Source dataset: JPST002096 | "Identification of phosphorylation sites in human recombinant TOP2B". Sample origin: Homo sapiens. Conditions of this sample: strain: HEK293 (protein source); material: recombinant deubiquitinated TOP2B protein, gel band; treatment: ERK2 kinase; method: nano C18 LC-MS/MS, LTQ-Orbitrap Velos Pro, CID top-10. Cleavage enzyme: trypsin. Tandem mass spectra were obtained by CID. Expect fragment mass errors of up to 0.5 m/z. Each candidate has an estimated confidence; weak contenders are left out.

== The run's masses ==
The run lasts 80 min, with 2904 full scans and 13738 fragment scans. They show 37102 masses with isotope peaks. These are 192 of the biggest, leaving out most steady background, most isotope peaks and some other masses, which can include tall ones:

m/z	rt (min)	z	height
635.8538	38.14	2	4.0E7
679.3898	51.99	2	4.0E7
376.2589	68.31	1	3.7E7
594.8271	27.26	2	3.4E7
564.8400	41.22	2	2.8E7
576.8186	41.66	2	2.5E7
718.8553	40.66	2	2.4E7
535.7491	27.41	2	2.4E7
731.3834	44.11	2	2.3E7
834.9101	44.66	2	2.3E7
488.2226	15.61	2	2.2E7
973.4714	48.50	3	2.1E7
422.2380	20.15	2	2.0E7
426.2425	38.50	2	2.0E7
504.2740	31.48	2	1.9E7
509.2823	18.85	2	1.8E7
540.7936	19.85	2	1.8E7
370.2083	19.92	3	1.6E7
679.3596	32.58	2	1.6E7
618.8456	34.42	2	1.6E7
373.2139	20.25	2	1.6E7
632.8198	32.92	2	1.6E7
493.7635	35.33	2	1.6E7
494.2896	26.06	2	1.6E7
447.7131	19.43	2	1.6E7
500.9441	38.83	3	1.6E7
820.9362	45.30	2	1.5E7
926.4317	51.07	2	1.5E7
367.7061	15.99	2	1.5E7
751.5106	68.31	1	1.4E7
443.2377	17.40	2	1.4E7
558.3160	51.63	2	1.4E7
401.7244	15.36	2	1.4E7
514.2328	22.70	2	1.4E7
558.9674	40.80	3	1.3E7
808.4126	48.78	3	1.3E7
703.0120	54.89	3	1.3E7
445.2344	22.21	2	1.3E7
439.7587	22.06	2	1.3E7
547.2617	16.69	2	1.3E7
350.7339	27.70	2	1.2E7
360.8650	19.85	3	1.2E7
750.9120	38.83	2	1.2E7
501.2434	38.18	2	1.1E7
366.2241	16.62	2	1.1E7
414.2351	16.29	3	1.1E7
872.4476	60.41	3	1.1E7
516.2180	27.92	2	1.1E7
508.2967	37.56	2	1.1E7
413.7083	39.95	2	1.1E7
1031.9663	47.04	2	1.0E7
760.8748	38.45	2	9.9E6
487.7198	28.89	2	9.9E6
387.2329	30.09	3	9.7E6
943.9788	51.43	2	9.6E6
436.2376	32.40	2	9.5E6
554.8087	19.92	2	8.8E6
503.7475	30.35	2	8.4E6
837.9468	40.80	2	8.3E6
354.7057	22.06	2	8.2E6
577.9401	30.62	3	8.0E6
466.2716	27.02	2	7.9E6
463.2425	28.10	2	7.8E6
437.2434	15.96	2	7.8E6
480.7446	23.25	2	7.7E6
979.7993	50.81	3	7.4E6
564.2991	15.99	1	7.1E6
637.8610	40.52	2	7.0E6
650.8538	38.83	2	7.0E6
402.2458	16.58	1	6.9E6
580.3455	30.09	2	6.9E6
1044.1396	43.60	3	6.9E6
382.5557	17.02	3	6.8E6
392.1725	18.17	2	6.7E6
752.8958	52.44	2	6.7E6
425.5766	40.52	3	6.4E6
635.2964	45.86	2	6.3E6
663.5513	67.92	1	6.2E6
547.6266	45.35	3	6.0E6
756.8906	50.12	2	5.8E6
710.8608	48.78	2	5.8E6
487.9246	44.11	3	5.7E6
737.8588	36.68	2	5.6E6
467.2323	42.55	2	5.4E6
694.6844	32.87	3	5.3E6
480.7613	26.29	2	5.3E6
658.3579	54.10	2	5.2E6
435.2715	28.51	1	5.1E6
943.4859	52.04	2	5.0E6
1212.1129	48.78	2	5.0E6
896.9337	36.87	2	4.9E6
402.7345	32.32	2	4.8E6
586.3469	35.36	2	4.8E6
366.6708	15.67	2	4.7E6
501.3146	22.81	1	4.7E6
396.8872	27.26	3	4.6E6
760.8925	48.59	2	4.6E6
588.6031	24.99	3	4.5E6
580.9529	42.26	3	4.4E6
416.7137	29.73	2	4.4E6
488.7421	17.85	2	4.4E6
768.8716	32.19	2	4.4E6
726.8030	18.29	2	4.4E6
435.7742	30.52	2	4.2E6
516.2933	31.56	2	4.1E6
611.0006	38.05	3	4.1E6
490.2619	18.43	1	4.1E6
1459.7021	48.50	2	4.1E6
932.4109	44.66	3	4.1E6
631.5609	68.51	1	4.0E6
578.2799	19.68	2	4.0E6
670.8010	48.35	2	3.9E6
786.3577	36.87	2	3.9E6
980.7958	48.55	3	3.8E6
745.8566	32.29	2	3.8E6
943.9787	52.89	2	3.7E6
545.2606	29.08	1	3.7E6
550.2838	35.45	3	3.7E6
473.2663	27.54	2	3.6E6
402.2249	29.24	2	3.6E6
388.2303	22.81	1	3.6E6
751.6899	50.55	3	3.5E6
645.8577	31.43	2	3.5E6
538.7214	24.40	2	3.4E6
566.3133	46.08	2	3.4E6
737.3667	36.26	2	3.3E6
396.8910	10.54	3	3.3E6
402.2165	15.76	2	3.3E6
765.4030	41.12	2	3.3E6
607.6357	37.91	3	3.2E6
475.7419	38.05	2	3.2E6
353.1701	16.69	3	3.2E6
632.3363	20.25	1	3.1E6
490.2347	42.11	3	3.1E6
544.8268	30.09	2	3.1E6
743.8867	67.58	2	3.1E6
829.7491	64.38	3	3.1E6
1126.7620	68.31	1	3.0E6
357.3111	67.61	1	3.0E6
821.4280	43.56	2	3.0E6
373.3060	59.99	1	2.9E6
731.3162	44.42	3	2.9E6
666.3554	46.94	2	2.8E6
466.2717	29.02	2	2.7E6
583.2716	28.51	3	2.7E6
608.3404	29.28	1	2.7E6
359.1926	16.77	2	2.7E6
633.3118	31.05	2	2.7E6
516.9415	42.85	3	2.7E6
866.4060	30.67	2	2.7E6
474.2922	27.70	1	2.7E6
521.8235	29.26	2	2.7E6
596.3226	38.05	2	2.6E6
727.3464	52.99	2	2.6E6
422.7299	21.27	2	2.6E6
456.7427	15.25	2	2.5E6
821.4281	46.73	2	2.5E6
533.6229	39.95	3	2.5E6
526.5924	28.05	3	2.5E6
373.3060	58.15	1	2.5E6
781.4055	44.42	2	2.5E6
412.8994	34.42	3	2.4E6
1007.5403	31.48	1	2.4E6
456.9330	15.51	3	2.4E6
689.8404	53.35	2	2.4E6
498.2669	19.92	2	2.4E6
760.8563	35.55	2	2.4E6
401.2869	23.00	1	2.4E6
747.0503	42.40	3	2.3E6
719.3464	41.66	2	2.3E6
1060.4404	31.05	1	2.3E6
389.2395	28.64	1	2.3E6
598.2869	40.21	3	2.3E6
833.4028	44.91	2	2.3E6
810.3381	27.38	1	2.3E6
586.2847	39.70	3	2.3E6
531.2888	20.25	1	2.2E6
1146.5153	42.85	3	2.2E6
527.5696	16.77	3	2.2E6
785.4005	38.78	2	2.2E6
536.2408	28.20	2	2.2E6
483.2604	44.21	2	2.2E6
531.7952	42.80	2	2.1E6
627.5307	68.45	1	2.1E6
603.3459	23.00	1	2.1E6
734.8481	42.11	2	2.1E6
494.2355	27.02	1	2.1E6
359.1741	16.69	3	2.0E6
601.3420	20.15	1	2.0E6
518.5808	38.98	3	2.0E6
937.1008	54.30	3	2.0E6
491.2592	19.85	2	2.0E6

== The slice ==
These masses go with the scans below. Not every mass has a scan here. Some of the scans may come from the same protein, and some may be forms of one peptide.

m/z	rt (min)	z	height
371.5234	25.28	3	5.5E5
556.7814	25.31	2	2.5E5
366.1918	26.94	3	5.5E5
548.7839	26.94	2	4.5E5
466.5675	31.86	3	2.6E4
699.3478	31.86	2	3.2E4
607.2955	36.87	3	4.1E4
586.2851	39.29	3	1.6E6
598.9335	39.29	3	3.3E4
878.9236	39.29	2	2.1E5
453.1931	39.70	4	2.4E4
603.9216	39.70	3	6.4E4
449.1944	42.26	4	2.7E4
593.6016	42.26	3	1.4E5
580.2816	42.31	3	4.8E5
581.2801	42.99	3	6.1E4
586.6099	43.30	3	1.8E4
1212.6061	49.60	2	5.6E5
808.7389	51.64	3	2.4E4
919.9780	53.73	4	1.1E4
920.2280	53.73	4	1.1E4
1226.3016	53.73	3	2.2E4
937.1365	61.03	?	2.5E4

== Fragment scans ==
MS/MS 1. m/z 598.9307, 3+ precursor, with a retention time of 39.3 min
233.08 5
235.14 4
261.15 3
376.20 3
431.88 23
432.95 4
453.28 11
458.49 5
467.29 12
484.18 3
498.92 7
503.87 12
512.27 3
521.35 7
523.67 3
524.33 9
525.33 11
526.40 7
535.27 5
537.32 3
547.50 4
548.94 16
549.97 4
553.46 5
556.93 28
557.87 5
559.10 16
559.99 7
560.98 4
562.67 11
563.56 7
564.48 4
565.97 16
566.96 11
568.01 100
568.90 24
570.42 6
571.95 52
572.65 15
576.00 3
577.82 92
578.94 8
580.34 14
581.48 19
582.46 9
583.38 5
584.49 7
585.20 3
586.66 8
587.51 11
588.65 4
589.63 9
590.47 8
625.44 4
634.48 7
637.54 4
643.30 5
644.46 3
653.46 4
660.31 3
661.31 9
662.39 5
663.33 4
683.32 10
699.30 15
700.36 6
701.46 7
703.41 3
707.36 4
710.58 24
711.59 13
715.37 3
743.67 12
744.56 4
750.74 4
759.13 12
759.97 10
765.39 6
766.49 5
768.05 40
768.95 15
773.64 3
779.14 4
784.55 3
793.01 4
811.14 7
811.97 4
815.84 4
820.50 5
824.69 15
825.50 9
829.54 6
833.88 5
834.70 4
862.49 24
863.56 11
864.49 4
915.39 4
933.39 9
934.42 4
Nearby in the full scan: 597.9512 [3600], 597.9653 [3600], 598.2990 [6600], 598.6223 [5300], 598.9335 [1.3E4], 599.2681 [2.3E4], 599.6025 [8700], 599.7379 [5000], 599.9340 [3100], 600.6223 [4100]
What each peak is:
521.35,y4
634.48,y5
765.39,y6
862.49,y7
431.88,y7(2+)
548.94,y9(2+)
710.58,y12(2+)
768.05,y13(2+)
376.20,b3
699.30,b6
933.39,b8
467.29,b8(2+)
581.48,b10(2+)
743.67,b13(2+)
824.69,y14(2+) or b14(2+)
700.36,b6 M+1
863.56,y7 M+1
934.42,b8 M+1
Match: M[+15.9949]LDGLDPHPMLPNYK + a calcium ion in place of two protons (+37.947 Da) (site open)
Confidence: 0.90
Alternative assignments: none in contention
Source protein: DNA topoisomerase 2-beta (TOP2B, Q02880)

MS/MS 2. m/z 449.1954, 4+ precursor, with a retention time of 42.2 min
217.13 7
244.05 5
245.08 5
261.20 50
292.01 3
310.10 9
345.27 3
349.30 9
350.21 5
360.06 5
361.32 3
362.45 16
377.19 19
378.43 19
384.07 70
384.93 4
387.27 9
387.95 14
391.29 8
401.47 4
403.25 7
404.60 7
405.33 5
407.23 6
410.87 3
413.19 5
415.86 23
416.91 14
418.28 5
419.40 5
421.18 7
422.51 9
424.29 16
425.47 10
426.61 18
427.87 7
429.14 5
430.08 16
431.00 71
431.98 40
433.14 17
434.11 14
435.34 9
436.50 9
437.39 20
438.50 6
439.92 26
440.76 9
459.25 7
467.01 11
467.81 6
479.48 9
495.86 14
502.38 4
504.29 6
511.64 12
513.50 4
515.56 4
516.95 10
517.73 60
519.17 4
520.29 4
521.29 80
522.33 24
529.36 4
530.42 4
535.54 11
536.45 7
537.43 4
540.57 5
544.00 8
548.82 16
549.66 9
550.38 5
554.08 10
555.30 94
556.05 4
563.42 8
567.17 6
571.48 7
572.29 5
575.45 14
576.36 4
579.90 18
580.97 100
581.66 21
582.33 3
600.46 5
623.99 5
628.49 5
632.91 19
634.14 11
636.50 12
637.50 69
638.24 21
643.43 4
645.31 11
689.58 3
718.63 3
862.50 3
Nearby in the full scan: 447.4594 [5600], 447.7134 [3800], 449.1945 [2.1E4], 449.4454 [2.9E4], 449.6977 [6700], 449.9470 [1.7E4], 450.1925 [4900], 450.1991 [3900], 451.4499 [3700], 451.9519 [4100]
What each peak is: nothing assigned
Match: none found

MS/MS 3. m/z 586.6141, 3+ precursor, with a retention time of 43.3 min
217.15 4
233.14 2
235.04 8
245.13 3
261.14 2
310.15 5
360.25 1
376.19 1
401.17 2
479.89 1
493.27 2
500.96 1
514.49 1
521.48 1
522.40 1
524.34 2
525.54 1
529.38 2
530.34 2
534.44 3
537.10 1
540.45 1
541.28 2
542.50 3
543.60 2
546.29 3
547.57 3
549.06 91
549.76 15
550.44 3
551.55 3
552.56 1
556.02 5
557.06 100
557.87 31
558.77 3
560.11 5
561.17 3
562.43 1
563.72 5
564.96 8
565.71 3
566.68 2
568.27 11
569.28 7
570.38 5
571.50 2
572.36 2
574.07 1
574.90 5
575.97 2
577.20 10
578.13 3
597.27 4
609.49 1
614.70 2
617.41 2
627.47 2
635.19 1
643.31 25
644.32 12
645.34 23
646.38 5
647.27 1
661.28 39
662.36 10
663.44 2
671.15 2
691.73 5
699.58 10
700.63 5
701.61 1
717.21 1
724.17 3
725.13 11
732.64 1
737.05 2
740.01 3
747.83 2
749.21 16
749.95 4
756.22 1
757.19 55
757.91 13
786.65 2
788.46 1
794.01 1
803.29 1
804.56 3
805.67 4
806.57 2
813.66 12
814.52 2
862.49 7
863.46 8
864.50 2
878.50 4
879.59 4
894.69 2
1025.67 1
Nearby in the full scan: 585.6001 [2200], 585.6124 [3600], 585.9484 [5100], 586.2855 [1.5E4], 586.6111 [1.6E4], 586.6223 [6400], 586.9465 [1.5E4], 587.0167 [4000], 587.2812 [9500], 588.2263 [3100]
What each peak is:
310.15,y2
557.06,y9(2+)
757.19,y13(2+)
813.66,y14(2+)
245.13,b2
530.34,b5
645.34,b6
725.13,b13(2+)
217.15,a2
646.38,b6 M+1
Match: MLDGLDPHPM[+15.9949]LPN[+0.9840]YK
Confidence: 0.50
Alternative assignments: M[+15.9949]LDGLDPHPMLPN[+0.9840]YK [0.45]
Same sequence; the site is what is uncertain.
Source protein: DNA topoisomerase 2-beta (TOP2B, Q02880)

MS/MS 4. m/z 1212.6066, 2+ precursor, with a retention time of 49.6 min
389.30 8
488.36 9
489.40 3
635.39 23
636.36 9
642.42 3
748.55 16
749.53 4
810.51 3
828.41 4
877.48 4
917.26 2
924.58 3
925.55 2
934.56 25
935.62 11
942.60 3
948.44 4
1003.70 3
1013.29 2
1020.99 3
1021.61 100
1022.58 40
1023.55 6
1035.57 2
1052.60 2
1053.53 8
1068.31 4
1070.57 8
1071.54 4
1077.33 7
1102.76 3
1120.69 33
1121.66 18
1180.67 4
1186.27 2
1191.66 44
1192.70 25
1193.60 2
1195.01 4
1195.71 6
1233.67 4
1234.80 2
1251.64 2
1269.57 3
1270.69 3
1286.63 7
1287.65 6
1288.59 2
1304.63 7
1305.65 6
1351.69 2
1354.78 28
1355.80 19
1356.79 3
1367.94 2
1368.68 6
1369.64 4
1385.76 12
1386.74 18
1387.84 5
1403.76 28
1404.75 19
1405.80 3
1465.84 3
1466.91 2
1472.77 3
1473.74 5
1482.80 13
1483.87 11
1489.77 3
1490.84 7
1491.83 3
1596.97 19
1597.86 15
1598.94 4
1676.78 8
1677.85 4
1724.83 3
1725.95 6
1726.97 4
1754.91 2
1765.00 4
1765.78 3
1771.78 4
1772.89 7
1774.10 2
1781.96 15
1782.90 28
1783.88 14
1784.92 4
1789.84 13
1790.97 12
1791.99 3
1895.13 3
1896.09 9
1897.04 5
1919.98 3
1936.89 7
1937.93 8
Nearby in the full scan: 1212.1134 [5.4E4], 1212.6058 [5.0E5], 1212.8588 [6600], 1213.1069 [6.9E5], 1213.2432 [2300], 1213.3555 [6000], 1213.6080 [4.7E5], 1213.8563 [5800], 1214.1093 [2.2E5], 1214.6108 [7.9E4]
What each peak is:
389.30,y3
488.36,y4
635.39,y5
748.55,y6
877.48,y7
934.56,y8
1021.61,y9
1120.69,y10
1191.66,y11
1354.78,y12
1482.80,y13
1596.97,y14
1725.95,y15
1782.90,y16
1896.09,y17
642.42,b6
828.41,b8
942.60,b9
1070.57,b10
1233.67,b11
1304.63,b12
1403.76,b13
1490.84,b14
1676.78,b16
1789.84,b17
1936.89,b18
1465.84,y13-NH3
1765.00,y16-H2O
810.51,b8-H2O
924.58,b9-H2O
1052.60,b10-H2O
1053.53,b10-NH3
1286.63,b12-H2O
1385.76,b13-H2O
1386.74,b13-NH3
1472.77,b14-H2O
1473.74,b14-NH3
1772.89,b17-NH3
1919.98,b18-NH3
489.40,y4 M+1
636.36,y5 M+1
749.53,y6 M+1
935.62,y8 M+1
1022.58,y9 M+1
1071.54,b10 M+1
1121.66,y10 M+1
1192.70,y11 M+1
1234.80,b11 M+1
1305.65,b12 M+1
1355.80,y12 M+1
1387.84,b13-NH3 M+1
1404.75,b13 M+1
1466.91,y13-NH3 M+1
1483.87,y13 M+1
1491.83,b14 M+1
1597.86,y14 M+1
1677.85,b16 M+1
1726.97,y15 M+1
1783.88,y16 M+1
1790.97,b17 M+1
1897.04,y17 M+1
1937.93,b18 M+1
Match: GTIQELGQ[+0.9840]NQYAVSGEIFVVDR
Confidence: 0.75
Alternative assignments: GTIQELGQN[+0.9840]QYAVSGEIFVVDR [0.20]
Same sequence; the site is what is uncertain.
Source protein: DNA topoisomerase 2-beta (TOP2B, Q02880)

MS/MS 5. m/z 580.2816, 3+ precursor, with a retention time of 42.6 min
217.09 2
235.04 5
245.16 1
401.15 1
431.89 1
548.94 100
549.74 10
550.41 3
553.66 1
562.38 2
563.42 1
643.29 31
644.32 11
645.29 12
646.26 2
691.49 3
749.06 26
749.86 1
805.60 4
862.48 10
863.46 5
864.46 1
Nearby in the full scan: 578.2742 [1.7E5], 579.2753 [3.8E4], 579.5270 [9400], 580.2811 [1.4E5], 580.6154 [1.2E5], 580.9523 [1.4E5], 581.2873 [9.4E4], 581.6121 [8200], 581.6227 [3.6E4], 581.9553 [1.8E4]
What each peak is:
862.48,y7
548.94,y9(2+)
691.49,y12(2+)
643.29,b6
644.32,b6 M+1
863.46,y7 M+1
Match: M[+15.9949]LD[-18.0106]GLDPHPMLPNYK
Confidence: 0.25
Alternative assignments: M[+15.9949]LDGLD[-18.0106]PHPMLPNYK [0.05]; anything else [0.70]
Same sequence; the site is what is uncertain.
Source protein: DNA topoisomerase 2-beta (TOP2B, Q02880), if the peptide is right

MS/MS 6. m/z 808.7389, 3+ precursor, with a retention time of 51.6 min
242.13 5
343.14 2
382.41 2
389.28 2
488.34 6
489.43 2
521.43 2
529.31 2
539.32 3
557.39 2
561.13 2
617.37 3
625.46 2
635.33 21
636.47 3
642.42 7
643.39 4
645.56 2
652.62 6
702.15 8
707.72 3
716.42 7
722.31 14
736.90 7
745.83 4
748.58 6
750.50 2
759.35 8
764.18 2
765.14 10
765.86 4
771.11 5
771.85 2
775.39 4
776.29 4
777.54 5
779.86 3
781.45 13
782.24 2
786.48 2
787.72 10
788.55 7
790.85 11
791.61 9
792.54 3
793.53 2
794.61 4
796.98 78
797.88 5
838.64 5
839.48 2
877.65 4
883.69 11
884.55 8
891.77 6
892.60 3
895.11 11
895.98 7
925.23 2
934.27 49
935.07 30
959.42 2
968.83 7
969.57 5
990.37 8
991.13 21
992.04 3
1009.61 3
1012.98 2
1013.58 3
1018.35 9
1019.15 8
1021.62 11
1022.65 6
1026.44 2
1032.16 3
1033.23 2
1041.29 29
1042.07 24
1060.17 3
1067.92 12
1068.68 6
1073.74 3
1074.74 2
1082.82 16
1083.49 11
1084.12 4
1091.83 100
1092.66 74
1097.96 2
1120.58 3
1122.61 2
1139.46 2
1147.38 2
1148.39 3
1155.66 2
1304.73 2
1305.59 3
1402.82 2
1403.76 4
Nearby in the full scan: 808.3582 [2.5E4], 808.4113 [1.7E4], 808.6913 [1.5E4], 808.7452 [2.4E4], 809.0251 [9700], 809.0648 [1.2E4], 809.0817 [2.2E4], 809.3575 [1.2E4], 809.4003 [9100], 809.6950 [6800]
What each peak is:
389.28,y3
488.34,y4
635.33,y5
934.27,y8
1021.62,y9
1120.58,y10
1012.98,y18(2+)
529.31,b5
642.42,b6
1304.73,b12
1403.76,b13
1018.35,b19(2+)
790.85,y14-NH3(2+) or y14-H2O(2+)
1067.92,b20(2+) or y19-H2O(2+)
489.43,y4 M+1
636.47,y5 M+1
643.39,b6 M+1
935.07,y8 M+1
1022.65,y9 M+1
Match: GTIQELGQN[+0.9840]QYAVSGEIFVVDR
Confidence: 0.40
Alternative assignments: GTIQELGQ[+0.9840]NQYAVSGEIFVVDR [0.35]; GTIQELGQNQ[+0.9840]YAVSGEIFVVDR [0.20]
Same sequence; the site is what is uncertain.
Source protein: DNA topoisomerase 2-beta (TOP2B, Q02880)

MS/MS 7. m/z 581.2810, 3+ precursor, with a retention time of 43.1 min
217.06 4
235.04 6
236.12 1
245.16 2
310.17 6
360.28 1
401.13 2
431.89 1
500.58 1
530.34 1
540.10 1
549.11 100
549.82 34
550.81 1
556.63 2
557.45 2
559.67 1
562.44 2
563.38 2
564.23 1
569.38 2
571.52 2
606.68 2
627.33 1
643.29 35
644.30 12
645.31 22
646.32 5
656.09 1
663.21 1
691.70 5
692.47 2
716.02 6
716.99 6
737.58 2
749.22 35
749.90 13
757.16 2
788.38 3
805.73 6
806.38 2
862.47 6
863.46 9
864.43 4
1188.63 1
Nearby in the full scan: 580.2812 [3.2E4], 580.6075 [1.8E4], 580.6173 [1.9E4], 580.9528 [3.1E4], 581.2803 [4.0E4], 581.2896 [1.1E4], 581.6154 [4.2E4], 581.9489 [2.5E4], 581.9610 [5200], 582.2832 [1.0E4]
What each peak is:
310.17,y2
863.46,y7
549.11,y9(2+)
691.70,y12(2+)
749.22,y13(2+)
805.73,y14(2+)
245.16,b2
645.31,b6
716.99,b13(2+)
217.06,a2
646.32,b6 M+1
864.43,y7 M+1
Match: MLDGLDPHPMLPN[+0.9840]YK
Confidence: 0.90
Alternative assignments: none in contention
Source protein: DNA topoisomerase 2-beta (TOP2B, Q02880)

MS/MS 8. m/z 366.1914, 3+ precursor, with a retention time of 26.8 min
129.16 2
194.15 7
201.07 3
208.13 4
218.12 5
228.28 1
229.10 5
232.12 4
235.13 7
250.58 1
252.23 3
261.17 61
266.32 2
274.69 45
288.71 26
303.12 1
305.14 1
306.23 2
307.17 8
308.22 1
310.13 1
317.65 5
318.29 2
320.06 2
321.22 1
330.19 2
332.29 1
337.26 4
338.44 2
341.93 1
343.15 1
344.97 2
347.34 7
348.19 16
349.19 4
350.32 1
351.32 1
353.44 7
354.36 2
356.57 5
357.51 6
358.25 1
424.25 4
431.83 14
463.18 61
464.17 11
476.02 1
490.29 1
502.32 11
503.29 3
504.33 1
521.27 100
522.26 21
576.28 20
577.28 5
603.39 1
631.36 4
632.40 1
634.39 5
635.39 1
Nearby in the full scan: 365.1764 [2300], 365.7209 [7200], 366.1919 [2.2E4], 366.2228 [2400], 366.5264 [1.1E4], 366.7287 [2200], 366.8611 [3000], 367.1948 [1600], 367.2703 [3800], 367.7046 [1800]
Relative to scan 1, the neutral mass is about 698.22 Da lighter. Recurring here: scan 1's y4, y5 and y7(2+). Moved by the same mass, divided by the ion's charge: scan 1's b8 to 235.13 (b2 here), b10(2+) to 232.12 (b4(2+) here).
What each peak is:
424.25,y3
521.27,y4
261.17,y4(2+)
634.39,y5
317.65,y5(2+)
431.83,y7(2+)
235.13,b2
463.18,b4
232.12,b4(2+)
576.28,b5
288.71,b5(2+)
337.26,b6(2+)
464.17,b4 M+1
522.26,y4 M+1
577.28,b5 M+1
635.39,y5 M+1
Match: PHPMLPNYK
Confidence: 0.99
Alternative assignments: none in contention
Source protein: DNA topoisomerase 2-beta (TOP2B, Q02880)

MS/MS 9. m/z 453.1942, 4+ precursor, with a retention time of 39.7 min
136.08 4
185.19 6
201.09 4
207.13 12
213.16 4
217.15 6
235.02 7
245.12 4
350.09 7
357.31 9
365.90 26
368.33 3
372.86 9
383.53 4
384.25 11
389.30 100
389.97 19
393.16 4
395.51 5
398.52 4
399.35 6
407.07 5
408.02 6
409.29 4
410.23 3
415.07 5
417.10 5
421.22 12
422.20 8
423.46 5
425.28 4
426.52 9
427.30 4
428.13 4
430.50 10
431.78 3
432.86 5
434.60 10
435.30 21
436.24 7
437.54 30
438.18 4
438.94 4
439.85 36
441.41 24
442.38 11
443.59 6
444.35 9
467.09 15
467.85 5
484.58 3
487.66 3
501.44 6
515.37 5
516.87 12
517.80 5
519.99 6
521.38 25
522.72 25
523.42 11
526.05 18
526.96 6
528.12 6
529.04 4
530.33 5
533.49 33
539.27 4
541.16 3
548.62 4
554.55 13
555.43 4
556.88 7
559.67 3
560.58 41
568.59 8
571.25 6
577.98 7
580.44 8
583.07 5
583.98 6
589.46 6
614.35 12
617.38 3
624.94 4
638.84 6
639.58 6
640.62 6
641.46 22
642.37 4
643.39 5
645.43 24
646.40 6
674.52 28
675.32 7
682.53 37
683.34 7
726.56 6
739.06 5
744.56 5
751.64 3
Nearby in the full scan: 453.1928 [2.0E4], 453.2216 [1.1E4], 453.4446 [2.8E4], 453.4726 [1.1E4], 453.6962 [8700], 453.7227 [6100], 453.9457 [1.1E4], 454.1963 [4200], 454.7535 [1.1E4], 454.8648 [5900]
Relative to scan 1, the neutral mass is about 14.98 Da heavier. The peaks in common include scan 1's b8(2+) and y4. Shifted by that mass, divided by the ion's charge: scan 1's y7(2+) to 439.85.
What each peak is:
521.38,y4
439.85,y7(2+)
522.72,y13(3+)
560.58,y14(3+)
245.12,b2
417.10,b4
530.33,b5
467.09,b8(2+)
645.43,b11(2+)
389.30,b7-H2O(2+)
136.08,imm(Y)
Match: MLDGLDPHPM[+15.9949]LPNYK with an iron(III) ion in place of three protons (+52.911 Da); the site is not settled
Confidence: 0.90
Alternative assignments: none in contention
Source protein: DNA topoisomerase 2-beta (TOP2B, Q02880)

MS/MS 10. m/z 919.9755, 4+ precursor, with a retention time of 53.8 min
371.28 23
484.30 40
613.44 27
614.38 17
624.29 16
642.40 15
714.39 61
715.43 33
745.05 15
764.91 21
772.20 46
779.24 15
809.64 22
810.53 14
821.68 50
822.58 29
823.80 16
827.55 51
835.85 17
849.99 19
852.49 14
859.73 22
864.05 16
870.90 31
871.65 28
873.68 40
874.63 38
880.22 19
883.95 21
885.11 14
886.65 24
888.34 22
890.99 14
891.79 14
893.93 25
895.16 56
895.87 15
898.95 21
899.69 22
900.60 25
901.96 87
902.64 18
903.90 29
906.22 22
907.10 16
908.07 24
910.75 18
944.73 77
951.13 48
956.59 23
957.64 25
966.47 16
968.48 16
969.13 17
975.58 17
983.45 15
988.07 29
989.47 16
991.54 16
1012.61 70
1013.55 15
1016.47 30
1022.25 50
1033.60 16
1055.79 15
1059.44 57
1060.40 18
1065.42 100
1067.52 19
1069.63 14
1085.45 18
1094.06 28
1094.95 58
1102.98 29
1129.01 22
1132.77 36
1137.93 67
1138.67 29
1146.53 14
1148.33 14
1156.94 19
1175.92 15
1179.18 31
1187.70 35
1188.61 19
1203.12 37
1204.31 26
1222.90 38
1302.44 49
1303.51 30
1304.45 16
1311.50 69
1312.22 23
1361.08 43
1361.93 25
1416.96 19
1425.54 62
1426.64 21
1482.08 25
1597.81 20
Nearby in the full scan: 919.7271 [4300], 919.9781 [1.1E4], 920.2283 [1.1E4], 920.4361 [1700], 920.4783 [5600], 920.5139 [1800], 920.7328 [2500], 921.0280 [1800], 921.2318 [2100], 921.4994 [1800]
What each peak is:
371.28,y3
484.30,y4
613.44,y5
714.39,y6
827.55,y7
956.59,y8
1055.79,y9
772.20,y13(2+)
821.68,y14(2+)
944.73,y16(2+)
1065.42,y18(2+)
1094.06,y19(2+)
1137.93,y20(2+)
1222.90,y22(2+)
1012.61,y27(3+)
642.40,b6
1069.63,b10
895.16,b17(2+)
968.48,b18(2+)
1067.52,b20(2+)
1203.12,b22(2+)
1311.50,b24(2+)
1361.08,b25(2+)
1482.08,b27(2+)
1138.67,y10-H2O
624.29,b6-H2O or y16-H2O(3+)
1425.54,y25(2+) or b26(2+)
715.43,y6 M+1
Match: GTIQELGQNQYAVSGEIFVVDRN[+0.9840]TVEITELPVR as its M+1 isotope
Confidence: 0.65
Alternative assignments: anything else [0.35]
Source protein: DNA topoisomerase 2-beta (TOP2B, Q02880), if the peptide is right

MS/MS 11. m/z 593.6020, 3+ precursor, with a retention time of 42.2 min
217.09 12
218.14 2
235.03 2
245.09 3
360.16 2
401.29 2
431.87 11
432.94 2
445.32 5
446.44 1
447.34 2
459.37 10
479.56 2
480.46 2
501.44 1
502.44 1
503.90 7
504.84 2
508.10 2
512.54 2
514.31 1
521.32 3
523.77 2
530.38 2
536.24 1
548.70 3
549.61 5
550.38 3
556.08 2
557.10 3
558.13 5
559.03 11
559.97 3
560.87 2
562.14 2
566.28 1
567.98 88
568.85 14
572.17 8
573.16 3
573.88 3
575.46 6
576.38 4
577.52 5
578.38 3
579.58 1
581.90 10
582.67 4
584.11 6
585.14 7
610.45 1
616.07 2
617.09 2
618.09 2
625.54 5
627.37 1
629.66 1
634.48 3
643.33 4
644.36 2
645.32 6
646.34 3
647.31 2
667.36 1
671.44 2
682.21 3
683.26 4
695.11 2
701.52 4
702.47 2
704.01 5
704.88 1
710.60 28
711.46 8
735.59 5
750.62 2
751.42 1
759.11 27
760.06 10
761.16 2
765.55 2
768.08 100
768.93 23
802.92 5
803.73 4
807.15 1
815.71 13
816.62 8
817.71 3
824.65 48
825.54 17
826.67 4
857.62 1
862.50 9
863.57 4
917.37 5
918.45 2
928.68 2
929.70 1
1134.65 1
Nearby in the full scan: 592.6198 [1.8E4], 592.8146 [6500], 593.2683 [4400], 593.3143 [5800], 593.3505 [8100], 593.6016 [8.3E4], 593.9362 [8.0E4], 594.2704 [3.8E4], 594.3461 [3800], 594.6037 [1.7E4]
Relative to scan 1, this peptide measures about 15.99 Da lighter. Recurring here: that scan's y4, y5, y7, y7(2+), y9(2+), y12(2+) and y13(2+). Moved by the same mass, divided by the ion's charge: scan 1's b6 to 683.26, b8 to 917.37, b8(2+) to 459.37.
What each peak is:
521.32,y4
634.48,y5
862.50,y7
431.87,y7(2+)
548.70,y9(2+)
625.54,y10(2+)
710.60,y12(2+)
768.08,y13(2+)
824.65,y14(2+)
245.09,b2
683.26,b6
917.37,b8
459.37,b8(2+)
759.11,y13-H2O(2+)
217.09,a2
815.71,y14-H2O(2+) or y14-NH3(2+)
863.57,y7 M+1
918.45,b8 M+1
Match: MLDGLDPHPMLPNYK + a calcium ion in place of two protons (+37.947 Da) (site open)
Confidence: 0.90
Alternative assignments: none in contention
Source protein: DNA topoisomerase 2-beta (TOP2B, Q02880)

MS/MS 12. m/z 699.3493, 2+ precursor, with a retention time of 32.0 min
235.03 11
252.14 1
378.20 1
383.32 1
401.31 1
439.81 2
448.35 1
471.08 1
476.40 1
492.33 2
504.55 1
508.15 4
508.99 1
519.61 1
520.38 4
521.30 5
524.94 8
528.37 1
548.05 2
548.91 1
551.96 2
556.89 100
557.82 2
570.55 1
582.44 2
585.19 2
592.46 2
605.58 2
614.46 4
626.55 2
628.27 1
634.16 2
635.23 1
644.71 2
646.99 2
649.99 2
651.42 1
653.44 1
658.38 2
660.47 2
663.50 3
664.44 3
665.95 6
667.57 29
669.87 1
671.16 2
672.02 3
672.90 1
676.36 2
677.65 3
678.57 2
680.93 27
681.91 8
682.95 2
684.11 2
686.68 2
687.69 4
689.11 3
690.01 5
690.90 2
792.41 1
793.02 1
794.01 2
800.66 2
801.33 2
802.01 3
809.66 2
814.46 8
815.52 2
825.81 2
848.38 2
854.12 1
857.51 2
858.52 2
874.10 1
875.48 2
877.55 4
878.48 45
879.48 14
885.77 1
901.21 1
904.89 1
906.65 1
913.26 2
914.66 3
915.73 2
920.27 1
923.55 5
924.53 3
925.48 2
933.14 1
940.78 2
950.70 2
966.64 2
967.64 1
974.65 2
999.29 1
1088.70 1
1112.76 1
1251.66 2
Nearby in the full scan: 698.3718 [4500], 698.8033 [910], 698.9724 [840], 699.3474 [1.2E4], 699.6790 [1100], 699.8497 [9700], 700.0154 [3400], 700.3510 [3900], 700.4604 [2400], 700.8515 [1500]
What each peak is:
521.30,y4
878.48,y7
556.89,y9(2+)
614.46,y10(2+)
520.38,b5
877.55,b8
974.65,b9
1251.66,b11
879.48,y7 M+1
Match: GLDPHPM[+15.9949]LPNYK
Confidence: 0.99
Alternative assignments: none in contention
Source protein: DNA topoisomerase 2-beta (TOP2B, Q02880)

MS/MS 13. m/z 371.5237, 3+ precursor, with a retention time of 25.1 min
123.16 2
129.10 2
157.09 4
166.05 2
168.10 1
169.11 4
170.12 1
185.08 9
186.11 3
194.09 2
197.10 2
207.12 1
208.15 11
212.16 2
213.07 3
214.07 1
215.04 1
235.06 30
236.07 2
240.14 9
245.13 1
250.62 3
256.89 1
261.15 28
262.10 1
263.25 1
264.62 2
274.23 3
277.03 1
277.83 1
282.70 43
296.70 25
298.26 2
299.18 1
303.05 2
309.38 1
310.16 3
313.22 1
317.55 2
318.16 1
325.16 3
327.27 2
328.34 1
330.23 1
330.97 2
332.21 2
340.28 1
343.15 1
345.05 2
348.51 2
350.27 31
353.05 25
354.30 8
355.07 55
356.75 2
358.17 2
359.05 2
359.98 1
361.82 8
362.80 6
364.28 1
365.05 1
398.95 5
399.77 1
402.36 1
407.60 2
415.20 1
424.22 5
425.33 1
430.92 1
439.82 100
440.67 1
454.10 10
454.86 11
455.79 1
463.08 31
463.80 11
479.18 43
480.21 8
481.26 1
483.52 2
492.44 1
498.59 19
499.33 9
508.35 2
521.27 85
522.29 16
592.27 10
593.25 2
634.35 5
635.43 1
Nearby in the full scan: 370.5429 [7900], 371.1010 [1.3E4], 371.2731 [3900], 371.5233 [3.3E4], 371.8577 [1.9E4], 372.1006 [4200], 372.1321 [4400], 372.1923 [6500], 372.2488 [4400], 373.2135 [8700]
Against scan 8, this peptide measures about 16.00 Da heavier. The peaks in common include that scan's b2, y3, y4, y4(2+) and y5. Moved by the same mass, divided by the ion's charge: scan 8's b4 to 479.18, b4(2+) to 240.14, b5 to 592.27, b5(2+) to 296.70, y7(2+) to 439.82.
What each peak is:
310.16,y2
424.22,y3
521.27,y4
261.15,y4(2+)
634.35,y5
439.82,y7(2+)
235.06,b2
479.18,b4
240.14,b4(2+)
592.27,b5
296.70,b5(2+)
425.33,y3 M+1
480.21,b4 M+1
522.29,y4 M+1
593.25,b5 M+1
635.43,y5 M+1
Match: PHPM[+15.9949]LPNYK
Confidence: 0.99
Alternative assignments: none in contention
Source protein: DNA topoisomerase 2-beta (TOP2B, Q02880)

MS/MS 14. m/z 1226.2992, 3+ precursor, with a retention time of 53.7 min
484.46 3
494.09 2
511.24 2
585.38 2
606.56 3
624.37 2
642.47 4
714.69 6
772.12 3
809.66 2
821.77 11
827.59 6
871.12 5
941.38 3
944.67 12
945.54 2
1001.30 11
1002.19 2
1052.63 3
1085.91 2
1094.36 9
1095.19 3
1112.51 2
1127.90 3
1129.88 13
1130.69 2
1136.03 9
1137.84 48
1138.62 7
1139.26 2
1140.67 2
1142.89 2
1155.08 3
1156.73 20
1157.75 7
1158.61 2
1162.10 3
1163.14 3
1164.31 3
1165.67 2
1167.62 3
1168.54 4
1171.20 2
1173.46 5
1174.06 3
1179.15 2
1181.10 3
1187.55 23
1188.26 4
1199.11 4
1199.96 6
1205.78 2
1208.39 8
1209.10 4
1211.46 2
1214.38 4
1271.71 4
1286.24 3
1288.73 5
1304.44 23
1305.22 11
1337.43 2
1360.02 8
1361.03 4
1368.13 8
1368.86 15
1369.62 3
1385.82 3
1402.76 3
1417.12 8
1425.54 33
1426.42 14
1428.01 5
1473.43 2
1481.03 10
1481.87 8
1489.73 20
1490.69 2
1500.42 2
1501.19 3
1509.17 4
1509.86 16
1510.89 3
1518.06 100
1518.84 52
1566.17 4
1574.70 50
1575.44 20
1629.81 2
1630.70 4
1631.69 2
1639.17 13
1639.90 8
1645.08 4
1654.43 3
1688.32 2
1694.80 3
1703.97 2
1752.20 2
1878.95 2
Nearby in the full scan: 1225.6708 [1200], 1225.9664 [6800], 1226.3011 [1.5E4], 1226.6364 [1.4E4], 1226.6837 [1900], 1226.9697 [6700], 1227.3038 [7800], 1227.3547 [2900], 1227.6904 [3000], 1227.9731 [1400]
What each peak is:
484.46,y4
1156.73,y10
1271.71,y11
821.77,y14(2+)
871.12,y15(2+)
944.67,y16(2+)
1001.30,y17(2+)
1094.36,y19(2+)
1137.84,y20(2+)
1187.55,y21(2+)
1304.44,y23(2+)
1368.13,y24(2+)
1518.06,y27(2+)
1574.70,y28(2+)
1639.17,y29(2+)
1136.03,y30(3+)
642.47,b6
941.38,b9
1402.76,b13
1489.73,b14
511.24,b5-H2O
1425.54,y25(2+) or b26(2+)
1157.75,y10 M+1
1490.69,b14 M+1
Match: GTIQELGQNQYAVSGEIFVVDRN[+0.9840]TVEITELPVR as its M+1 isotope
Confidence: 0.45
Alternative assignments: GTIQELGQNQ[+0.9840]YAVSGEIFVVDRN[+0.9840]TVEITELPVR [0.10]; GTIQELGQN[+0.9840]QYAVSGEIFVVDRN[+0.9840]TVEITELPVR [0.05]; anything else [0.40]
Source protein: DNA topoisomerase 2-beta (TOP2B, Q02880), if the peptide is right

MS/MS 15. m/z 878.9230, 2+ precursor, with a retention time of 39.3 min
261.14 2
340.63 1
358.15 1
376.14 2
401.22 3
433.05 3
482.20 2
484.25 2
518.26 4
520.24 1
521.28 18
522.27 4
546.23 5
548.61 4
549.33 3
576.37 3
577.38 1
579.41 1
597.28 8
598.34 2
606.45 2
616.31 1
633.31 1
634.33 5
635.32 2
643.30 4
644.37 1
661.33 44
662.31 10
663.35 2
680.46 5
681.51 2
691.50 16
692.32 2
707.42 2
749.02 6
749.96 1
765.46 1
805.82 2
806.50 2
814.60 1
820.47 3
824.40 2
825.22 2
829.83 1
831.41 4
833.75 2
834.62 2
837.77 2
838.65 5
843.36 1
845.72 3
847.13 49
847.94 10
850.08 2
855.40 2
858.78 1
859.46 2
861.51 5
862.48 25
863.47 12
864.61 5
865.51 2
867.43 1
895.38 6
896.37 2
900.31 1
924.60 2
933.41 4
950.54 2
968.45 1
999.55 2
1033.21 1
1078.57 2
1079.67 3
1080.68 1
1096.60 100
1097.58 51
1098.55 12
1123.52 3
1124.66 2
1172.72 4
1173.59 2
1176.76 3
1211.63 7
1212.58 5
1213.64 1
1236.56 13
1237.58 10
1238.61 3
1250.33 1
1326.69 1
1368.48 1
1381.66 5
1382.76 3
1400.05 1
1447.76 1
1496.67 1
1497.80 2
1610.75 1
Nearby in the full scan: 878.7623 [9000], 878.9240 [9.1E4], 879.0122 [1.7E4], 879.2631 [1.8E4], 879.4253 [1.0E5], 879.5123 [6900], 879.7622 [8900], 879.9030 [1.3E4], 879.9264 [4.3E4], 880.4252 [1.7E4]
Against scan 1, this peptide measures about 37.94 Da lighter. Shared peaks include scan 1's b3, y4, y5 and y7. Moved by the same mass, divided by the ion's charge: scan 1's b6 to 661.33, b8 to 895.38, y12(2+) to 691.50, y13(2+) to 749.02.
What each peak is:
521.28,y4
634.33,y5
862.48,y7
1096.60,y9
1211.63,y10
1381.66,y12
691.50,y12(2+)
749.02,y13(2+)
376.14,b3
433.05,b4
546.23,b5
661.33,b6
895.38,b8
1123.52,b10
1236.56,b11
1078.57,y9-H2O
597.28,y10-H2O(2+)
643.30,b6-H2O
518.26,a5
522.27,y4 M+1
635.32,y5 M+1
644.37,b6-H2O M+1
662.31,b6 M+1
863.47,y7 M+1
896.37,b8 M+1
1097.58,y9 M+1
1124.66,b10 M+1
1212.58,y10 M+1
1237.58,b11 M+1
1382.76,y12 M+1
Match: M[+15.9949]LDGLDPHPMLPNYK
Confidence: 0.99
Alternative assignments: none in contention
Source protein: DNA topoisomerase 2-beta (TOP2B, Q02880)

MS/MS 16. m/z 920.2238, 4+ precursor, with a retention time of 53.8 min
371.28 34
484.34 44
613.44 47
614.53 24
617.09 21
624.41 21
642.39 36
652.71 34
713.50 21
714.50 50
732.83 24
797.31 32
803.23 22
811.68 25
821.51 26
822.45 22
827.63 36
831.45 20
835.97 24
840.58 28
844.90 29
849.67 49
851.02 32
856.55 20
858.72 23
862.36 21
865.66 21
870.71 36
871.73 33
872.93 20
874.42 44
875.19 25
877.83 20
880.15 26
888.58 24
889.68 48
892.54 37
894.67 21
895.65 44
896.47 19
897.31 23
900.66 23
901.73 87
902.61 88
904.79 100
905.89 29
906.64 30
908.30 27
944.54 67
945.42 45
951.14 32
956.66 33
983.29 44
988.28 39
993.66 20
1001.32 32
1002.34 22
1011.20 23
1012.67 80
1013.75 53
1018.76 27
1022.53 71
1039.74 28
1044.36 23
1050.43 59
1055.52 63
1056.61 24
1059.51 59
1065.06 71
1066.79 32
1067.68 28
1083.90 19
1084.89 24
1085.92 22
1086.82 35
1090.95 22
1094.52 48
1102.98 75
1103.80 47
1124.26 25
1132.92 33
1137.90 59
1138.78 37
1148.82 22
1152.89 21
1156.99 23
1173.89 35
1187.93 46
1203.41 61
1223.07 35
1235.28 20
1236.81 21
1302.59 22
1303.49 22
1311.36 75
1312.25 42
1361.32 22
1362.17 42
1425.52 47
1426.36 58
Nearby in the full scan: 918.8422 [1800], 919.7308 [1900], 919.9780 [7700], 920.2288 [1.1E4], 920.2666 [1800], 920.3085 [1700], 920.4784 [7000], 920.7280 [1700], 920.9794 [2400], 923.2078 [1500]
What each peak is:
371.28,y3
484.34,y4
613.44,y5
714.50,y6
827.63,y7
956.66,y8
1055.52,y9
821.51,y14(2+)
944.54,y16(2+)
1001.32,y17(2+)
1094.52,y19(2+)
1137.90,y20(2+)
1223.07,y22(2+)
642.39,b6
1303.49,b12
1203.41,b22(2+)
1311.36,b24(2+)
1425.52,y25(2+) or b26(2+)
614.53,y5 M+1
1056.61,y9 M+1
Match: GTIQELGQNQYAVSGEIFVVDRN[+0.9840]TVEITELPVR as its M+2 isotope
Confidence: 0.70
Alternative assignments: anything else [0.30]
Source protein: DNA topoisomerase 2-beta (TOP2B, Q02880), if the peptide is right

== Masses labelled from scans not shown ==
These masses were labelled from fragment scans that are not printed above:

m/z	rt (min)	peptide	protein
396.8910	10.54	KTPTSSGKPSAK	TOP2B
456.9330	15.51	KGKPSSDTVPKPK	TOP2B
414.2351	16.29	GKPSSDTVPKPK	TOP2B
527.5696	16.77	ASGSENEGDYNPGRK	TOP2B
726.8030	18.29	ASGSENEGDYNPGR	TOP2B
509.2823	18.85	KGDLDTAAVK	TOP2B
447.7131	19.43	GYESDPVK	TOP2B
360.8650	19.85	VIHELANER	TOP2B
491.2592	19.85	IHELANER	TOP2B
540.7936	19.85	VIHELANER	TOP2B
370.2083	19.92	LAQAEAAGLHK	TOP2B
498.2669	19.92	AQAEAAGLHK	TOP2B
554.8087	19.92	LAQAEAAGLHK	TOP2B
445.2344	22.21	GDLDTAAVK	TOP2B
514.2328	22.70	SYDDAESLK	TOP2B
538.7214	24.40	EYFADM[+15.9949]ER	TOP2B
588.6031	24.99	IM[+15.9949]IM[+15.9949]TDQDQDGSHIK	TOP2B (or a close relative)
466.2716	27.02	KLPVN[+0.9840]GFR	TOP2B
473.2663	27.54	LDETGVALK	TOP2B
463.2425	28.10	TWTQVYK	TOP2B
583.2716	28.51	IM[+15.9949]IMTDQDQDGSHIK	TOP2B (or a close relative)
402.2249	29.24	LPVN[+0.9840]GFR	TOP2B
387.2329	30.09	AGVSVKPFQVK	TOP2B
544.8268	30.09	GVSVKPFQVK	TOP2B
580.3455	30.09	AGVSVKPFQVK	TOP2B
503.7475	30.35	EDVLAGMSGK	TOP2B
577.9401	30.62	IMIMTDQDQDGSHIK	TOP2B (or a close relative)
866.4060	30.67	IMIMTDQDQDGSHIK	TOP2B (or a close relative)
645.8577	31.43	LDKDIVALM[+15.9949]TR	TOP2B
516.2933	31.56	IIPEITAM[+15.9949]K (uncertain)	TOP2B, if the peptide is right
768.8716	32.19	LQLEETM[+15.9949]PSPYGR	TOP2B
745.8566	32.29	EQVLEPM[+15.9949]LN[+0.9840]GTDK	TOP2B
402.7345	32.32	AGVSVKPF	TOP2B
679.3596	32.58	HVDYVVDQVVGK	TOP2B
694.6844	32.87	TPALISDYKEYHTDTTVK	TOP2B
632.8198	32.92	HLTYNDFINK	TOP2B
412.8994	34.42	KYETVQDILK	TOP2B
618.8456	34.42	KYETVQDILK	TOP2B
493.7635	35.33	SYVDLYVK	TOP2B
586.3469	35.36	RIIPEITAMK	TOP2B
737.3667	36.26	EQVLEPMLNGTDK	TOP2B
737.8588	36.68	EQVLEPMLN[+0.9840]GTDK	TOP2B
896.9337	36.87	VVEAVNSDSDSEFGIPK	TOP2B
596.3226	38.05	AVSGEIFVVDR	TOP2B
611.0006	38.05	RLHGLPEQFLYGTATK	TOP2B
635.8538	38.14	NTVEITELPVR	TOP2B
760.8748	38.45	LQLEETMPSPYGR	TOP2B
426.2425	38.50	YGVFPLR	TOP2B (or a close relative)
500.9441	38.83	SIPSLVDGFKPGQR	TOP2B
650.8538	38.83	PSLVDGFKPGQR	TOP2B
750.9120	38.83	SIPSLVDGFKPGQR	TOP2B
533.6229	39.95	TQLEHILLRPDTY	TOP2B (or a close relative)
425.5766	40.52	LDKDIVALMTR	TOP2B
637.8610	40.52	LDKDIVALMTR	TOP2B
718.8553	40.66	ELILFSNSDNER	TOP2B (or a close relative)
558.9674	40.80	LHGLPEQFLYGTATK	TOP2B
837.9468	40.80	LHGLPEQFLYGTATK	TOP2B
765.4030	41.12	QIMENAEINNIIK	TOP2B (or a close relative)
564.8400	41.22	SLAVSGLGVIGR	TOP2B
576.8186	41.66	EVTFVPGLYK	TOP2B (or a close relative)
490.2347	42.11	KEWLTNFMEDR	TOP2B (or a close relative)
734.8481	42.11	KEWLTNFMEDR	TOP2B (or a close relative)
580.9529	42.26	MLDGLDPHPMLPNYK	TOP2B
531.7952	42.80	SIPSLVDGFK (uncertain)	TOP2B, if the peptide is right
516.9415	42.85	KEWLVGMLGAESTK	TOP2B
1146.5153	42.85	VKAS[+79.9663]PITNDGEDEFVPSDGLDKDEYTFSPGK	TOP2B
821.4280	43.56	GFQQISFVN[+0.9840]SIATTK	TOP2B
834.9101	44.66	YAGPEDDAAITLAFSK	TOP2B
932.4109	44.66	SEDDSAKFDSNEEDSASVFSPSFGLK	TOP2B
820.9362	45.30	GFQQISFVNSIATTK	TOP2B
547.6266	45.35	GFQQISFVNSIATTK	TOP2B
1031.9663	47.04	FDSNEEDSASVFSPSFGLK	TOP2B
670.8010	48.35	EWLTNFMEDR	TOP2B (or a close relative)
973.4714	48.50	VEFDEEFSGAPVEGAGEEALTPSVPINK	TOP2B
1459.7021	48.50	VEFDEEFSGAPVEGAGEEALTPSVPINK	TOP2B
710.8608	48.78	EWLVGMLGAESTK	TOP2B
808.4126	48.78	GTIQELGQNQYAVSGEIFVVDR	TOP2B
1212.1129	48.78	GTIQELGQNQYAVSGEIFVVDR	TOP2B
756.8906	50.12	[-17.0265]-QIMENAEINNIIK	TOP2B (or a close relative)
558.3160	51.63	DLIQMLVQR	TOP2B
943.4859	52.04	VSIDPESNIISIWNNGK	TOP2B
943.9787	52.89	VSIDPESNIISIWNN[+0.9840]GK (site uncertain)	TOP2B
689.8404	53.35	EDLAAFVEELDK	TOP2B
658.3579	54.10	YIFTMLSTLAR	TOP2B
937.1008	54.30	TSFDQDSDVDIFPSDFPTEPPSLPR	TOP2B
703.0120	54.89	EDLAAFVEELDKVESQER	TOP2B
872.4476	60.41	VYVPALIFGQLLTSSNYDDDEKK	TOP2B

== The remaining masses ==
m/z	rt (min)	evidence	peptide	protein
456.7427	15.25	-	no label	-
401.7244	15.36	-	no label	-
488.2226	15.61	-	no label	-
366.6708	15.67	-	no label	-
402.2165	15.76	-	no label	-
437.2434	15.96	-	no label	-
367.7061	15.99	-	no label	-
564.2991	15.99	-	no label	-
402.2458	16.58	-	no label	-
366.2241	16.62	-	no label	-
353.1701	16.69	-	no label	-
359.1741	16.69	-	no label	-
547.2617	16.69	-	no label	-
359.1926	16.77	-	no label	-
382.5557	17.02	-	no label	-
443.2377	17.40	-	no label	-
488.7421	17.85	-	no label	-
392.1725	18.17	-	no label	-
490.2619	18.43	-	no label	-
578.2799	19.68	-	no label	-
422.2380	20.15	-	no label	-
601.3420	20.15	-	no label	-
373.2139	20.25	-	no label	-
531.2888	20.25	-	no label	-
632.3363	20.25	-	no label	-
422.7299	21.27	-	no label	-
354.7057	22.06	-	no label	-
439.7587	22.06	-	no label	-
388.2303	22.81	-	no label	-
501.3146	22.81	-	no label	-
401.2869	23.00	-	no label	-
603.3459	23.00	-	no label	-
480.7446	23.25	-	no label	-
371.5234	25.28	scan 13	PHPM[+15.9949]LPNYK	TOP2B
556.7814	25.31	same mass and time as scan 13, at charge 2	PHPM[+15.9949]LPNYK	TOP2B
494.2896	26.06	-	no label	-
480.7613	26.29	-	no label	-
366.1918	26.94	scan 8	PHPMLPNYK	TOP2B
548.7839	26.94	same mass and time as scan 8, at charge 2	PHPMLPNYK	TOP2B
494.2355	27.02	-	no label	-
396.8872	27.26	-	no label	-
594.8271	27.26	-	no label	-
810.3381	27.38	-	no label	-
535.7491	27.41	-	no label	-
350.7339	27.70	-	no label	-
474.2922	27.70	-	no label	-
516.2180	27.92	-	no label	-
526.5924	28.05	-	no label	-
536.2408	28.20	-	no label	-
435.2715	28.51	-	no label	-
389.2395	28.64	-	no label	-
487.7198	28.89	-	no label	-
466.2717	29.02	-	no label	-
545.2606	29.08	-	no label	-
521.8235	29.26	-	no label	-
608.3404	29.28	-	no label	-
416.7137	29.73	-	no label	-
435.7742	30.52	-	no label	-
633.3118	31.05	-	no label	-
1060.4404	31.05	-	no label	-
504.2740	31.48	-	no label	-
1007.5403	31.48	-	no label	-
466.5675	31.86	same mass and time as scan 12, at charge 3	GLDPHPM[+15.9949]LPNYK	TOP2B
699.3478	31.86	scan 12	GLDPHPM[+15.9949]LPNYK	TOP2B
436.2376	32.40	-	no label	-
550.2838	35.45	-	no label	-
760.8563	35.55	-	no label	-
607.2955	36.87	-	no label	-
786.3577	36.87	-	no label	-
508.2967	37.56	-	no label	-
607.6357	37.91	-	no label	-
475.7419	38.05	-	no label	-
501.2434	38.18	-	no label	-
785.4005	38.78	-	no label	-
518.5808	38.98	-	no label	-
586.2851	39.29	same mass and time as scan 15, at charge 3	M[+15.9949]LDGLDPHPMLPNYK	TOP2B
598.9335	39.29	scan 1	M[+15.9949]LDGLDPHPMLPNYK plus a calcium ion in place of two protons (+37.947 Da), site not determined	TOP2B
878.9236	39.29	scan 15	M[+15.9949]LDGLDPHPMLPNYK	TOP2B
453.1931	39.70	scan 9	MLDGLDPHPM[+15.9949]LPNYK with an iron(III) ion in place of three protons (+52.911 Da) (unlocalised)	TOP2B
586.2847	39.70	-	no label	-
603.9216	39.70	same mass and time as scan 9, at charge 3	MLDGLDPHPM[+15.9949]LPNYK, carrying an iron(III) ion in place of three protons (+52.911 Da) at an undetermined site	TOP2B
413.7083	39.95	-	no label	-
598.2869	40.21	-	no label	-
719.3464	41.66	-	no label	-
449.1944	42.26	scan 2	no label	-
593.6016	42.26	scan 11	MLDGLDPHPMLPNYK + a calcium ion in place of two protons (+37.947 Da) (site open)	TOP2B
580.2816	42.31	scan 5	M[+15.9949]LD[-18.0106]GLDPHPMLPNYK (only a guess)	TOP2B, if the peptide is right
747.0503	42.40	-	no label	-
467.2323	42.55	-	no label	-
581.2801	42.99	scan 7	MLDGLDPHPMLPN[+0.9840]YK	TOP2B
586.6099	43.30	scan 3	MLDGLDPHPM[+15.9949]LPN[+0.9840]YK (site uncertain)	TOP2B
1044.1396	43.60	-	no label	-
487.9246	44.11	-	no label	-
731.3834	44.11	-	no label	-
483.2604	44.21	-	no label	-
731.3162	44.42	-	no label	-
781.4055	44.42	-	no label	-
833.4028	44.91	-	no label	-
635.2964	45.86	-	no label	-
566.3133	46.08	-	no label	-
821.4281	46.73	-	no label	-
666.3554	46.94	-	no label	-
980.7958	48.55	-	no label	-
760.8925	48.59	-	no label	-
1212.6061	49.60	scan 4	GTIQELGQ[+0.9840]NQYAVSGEIFVVDR (site uncertain)	TOP2B
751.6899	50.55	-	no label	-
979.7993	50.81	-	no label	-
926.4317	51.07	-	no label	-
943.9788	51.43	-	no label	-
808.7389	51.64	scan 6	GTIQELGQN[+0.9840]QYAVSGEIFVVDR (site uncertain)	TOP2B
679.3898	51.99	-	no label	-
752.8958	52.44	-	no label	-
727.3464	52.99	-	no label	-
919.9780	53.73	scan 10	GTIQELGQNQYAVSGEIFVVDRN[+0.9840]TVEITELPVR as its M+1 isotope (uncertain)	TOP2B, if the peptide is right
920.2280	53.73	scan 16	GTIQELGQNQYAVSGEIFVVDRN[+0.9840]TVEITELPVR as its M+2 isotope (uncertain)	TOP2B, if the peptide is right
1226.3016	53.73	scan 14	GTIQELGQNQYAVSGEIFVVDRN[+0.9840]TVEITELPVR as its M+1 isotope (only a guess)	TOP2B, if the peptide is right
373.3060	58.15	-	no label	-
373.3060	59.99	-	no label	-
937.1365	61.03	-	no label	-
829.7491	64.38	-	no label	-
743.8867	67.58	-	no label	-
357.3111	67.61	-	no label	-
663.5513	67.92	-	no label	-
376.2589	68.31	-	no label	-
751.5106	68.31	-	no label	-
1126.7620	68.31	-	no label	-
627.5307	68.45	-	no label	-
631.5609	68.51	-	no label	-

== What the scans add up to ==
- Scans 1, 3, 4, 6, 7, 8, 9, 11, 12, 13 and 15: 4 peptides of DNA topoisomerase 2-beta (TOP2B, Q02880). These scans cover residues 900-914 and 918-939 of its 1626 residues. Scans 5, 10, 14 and 16 may belong here too.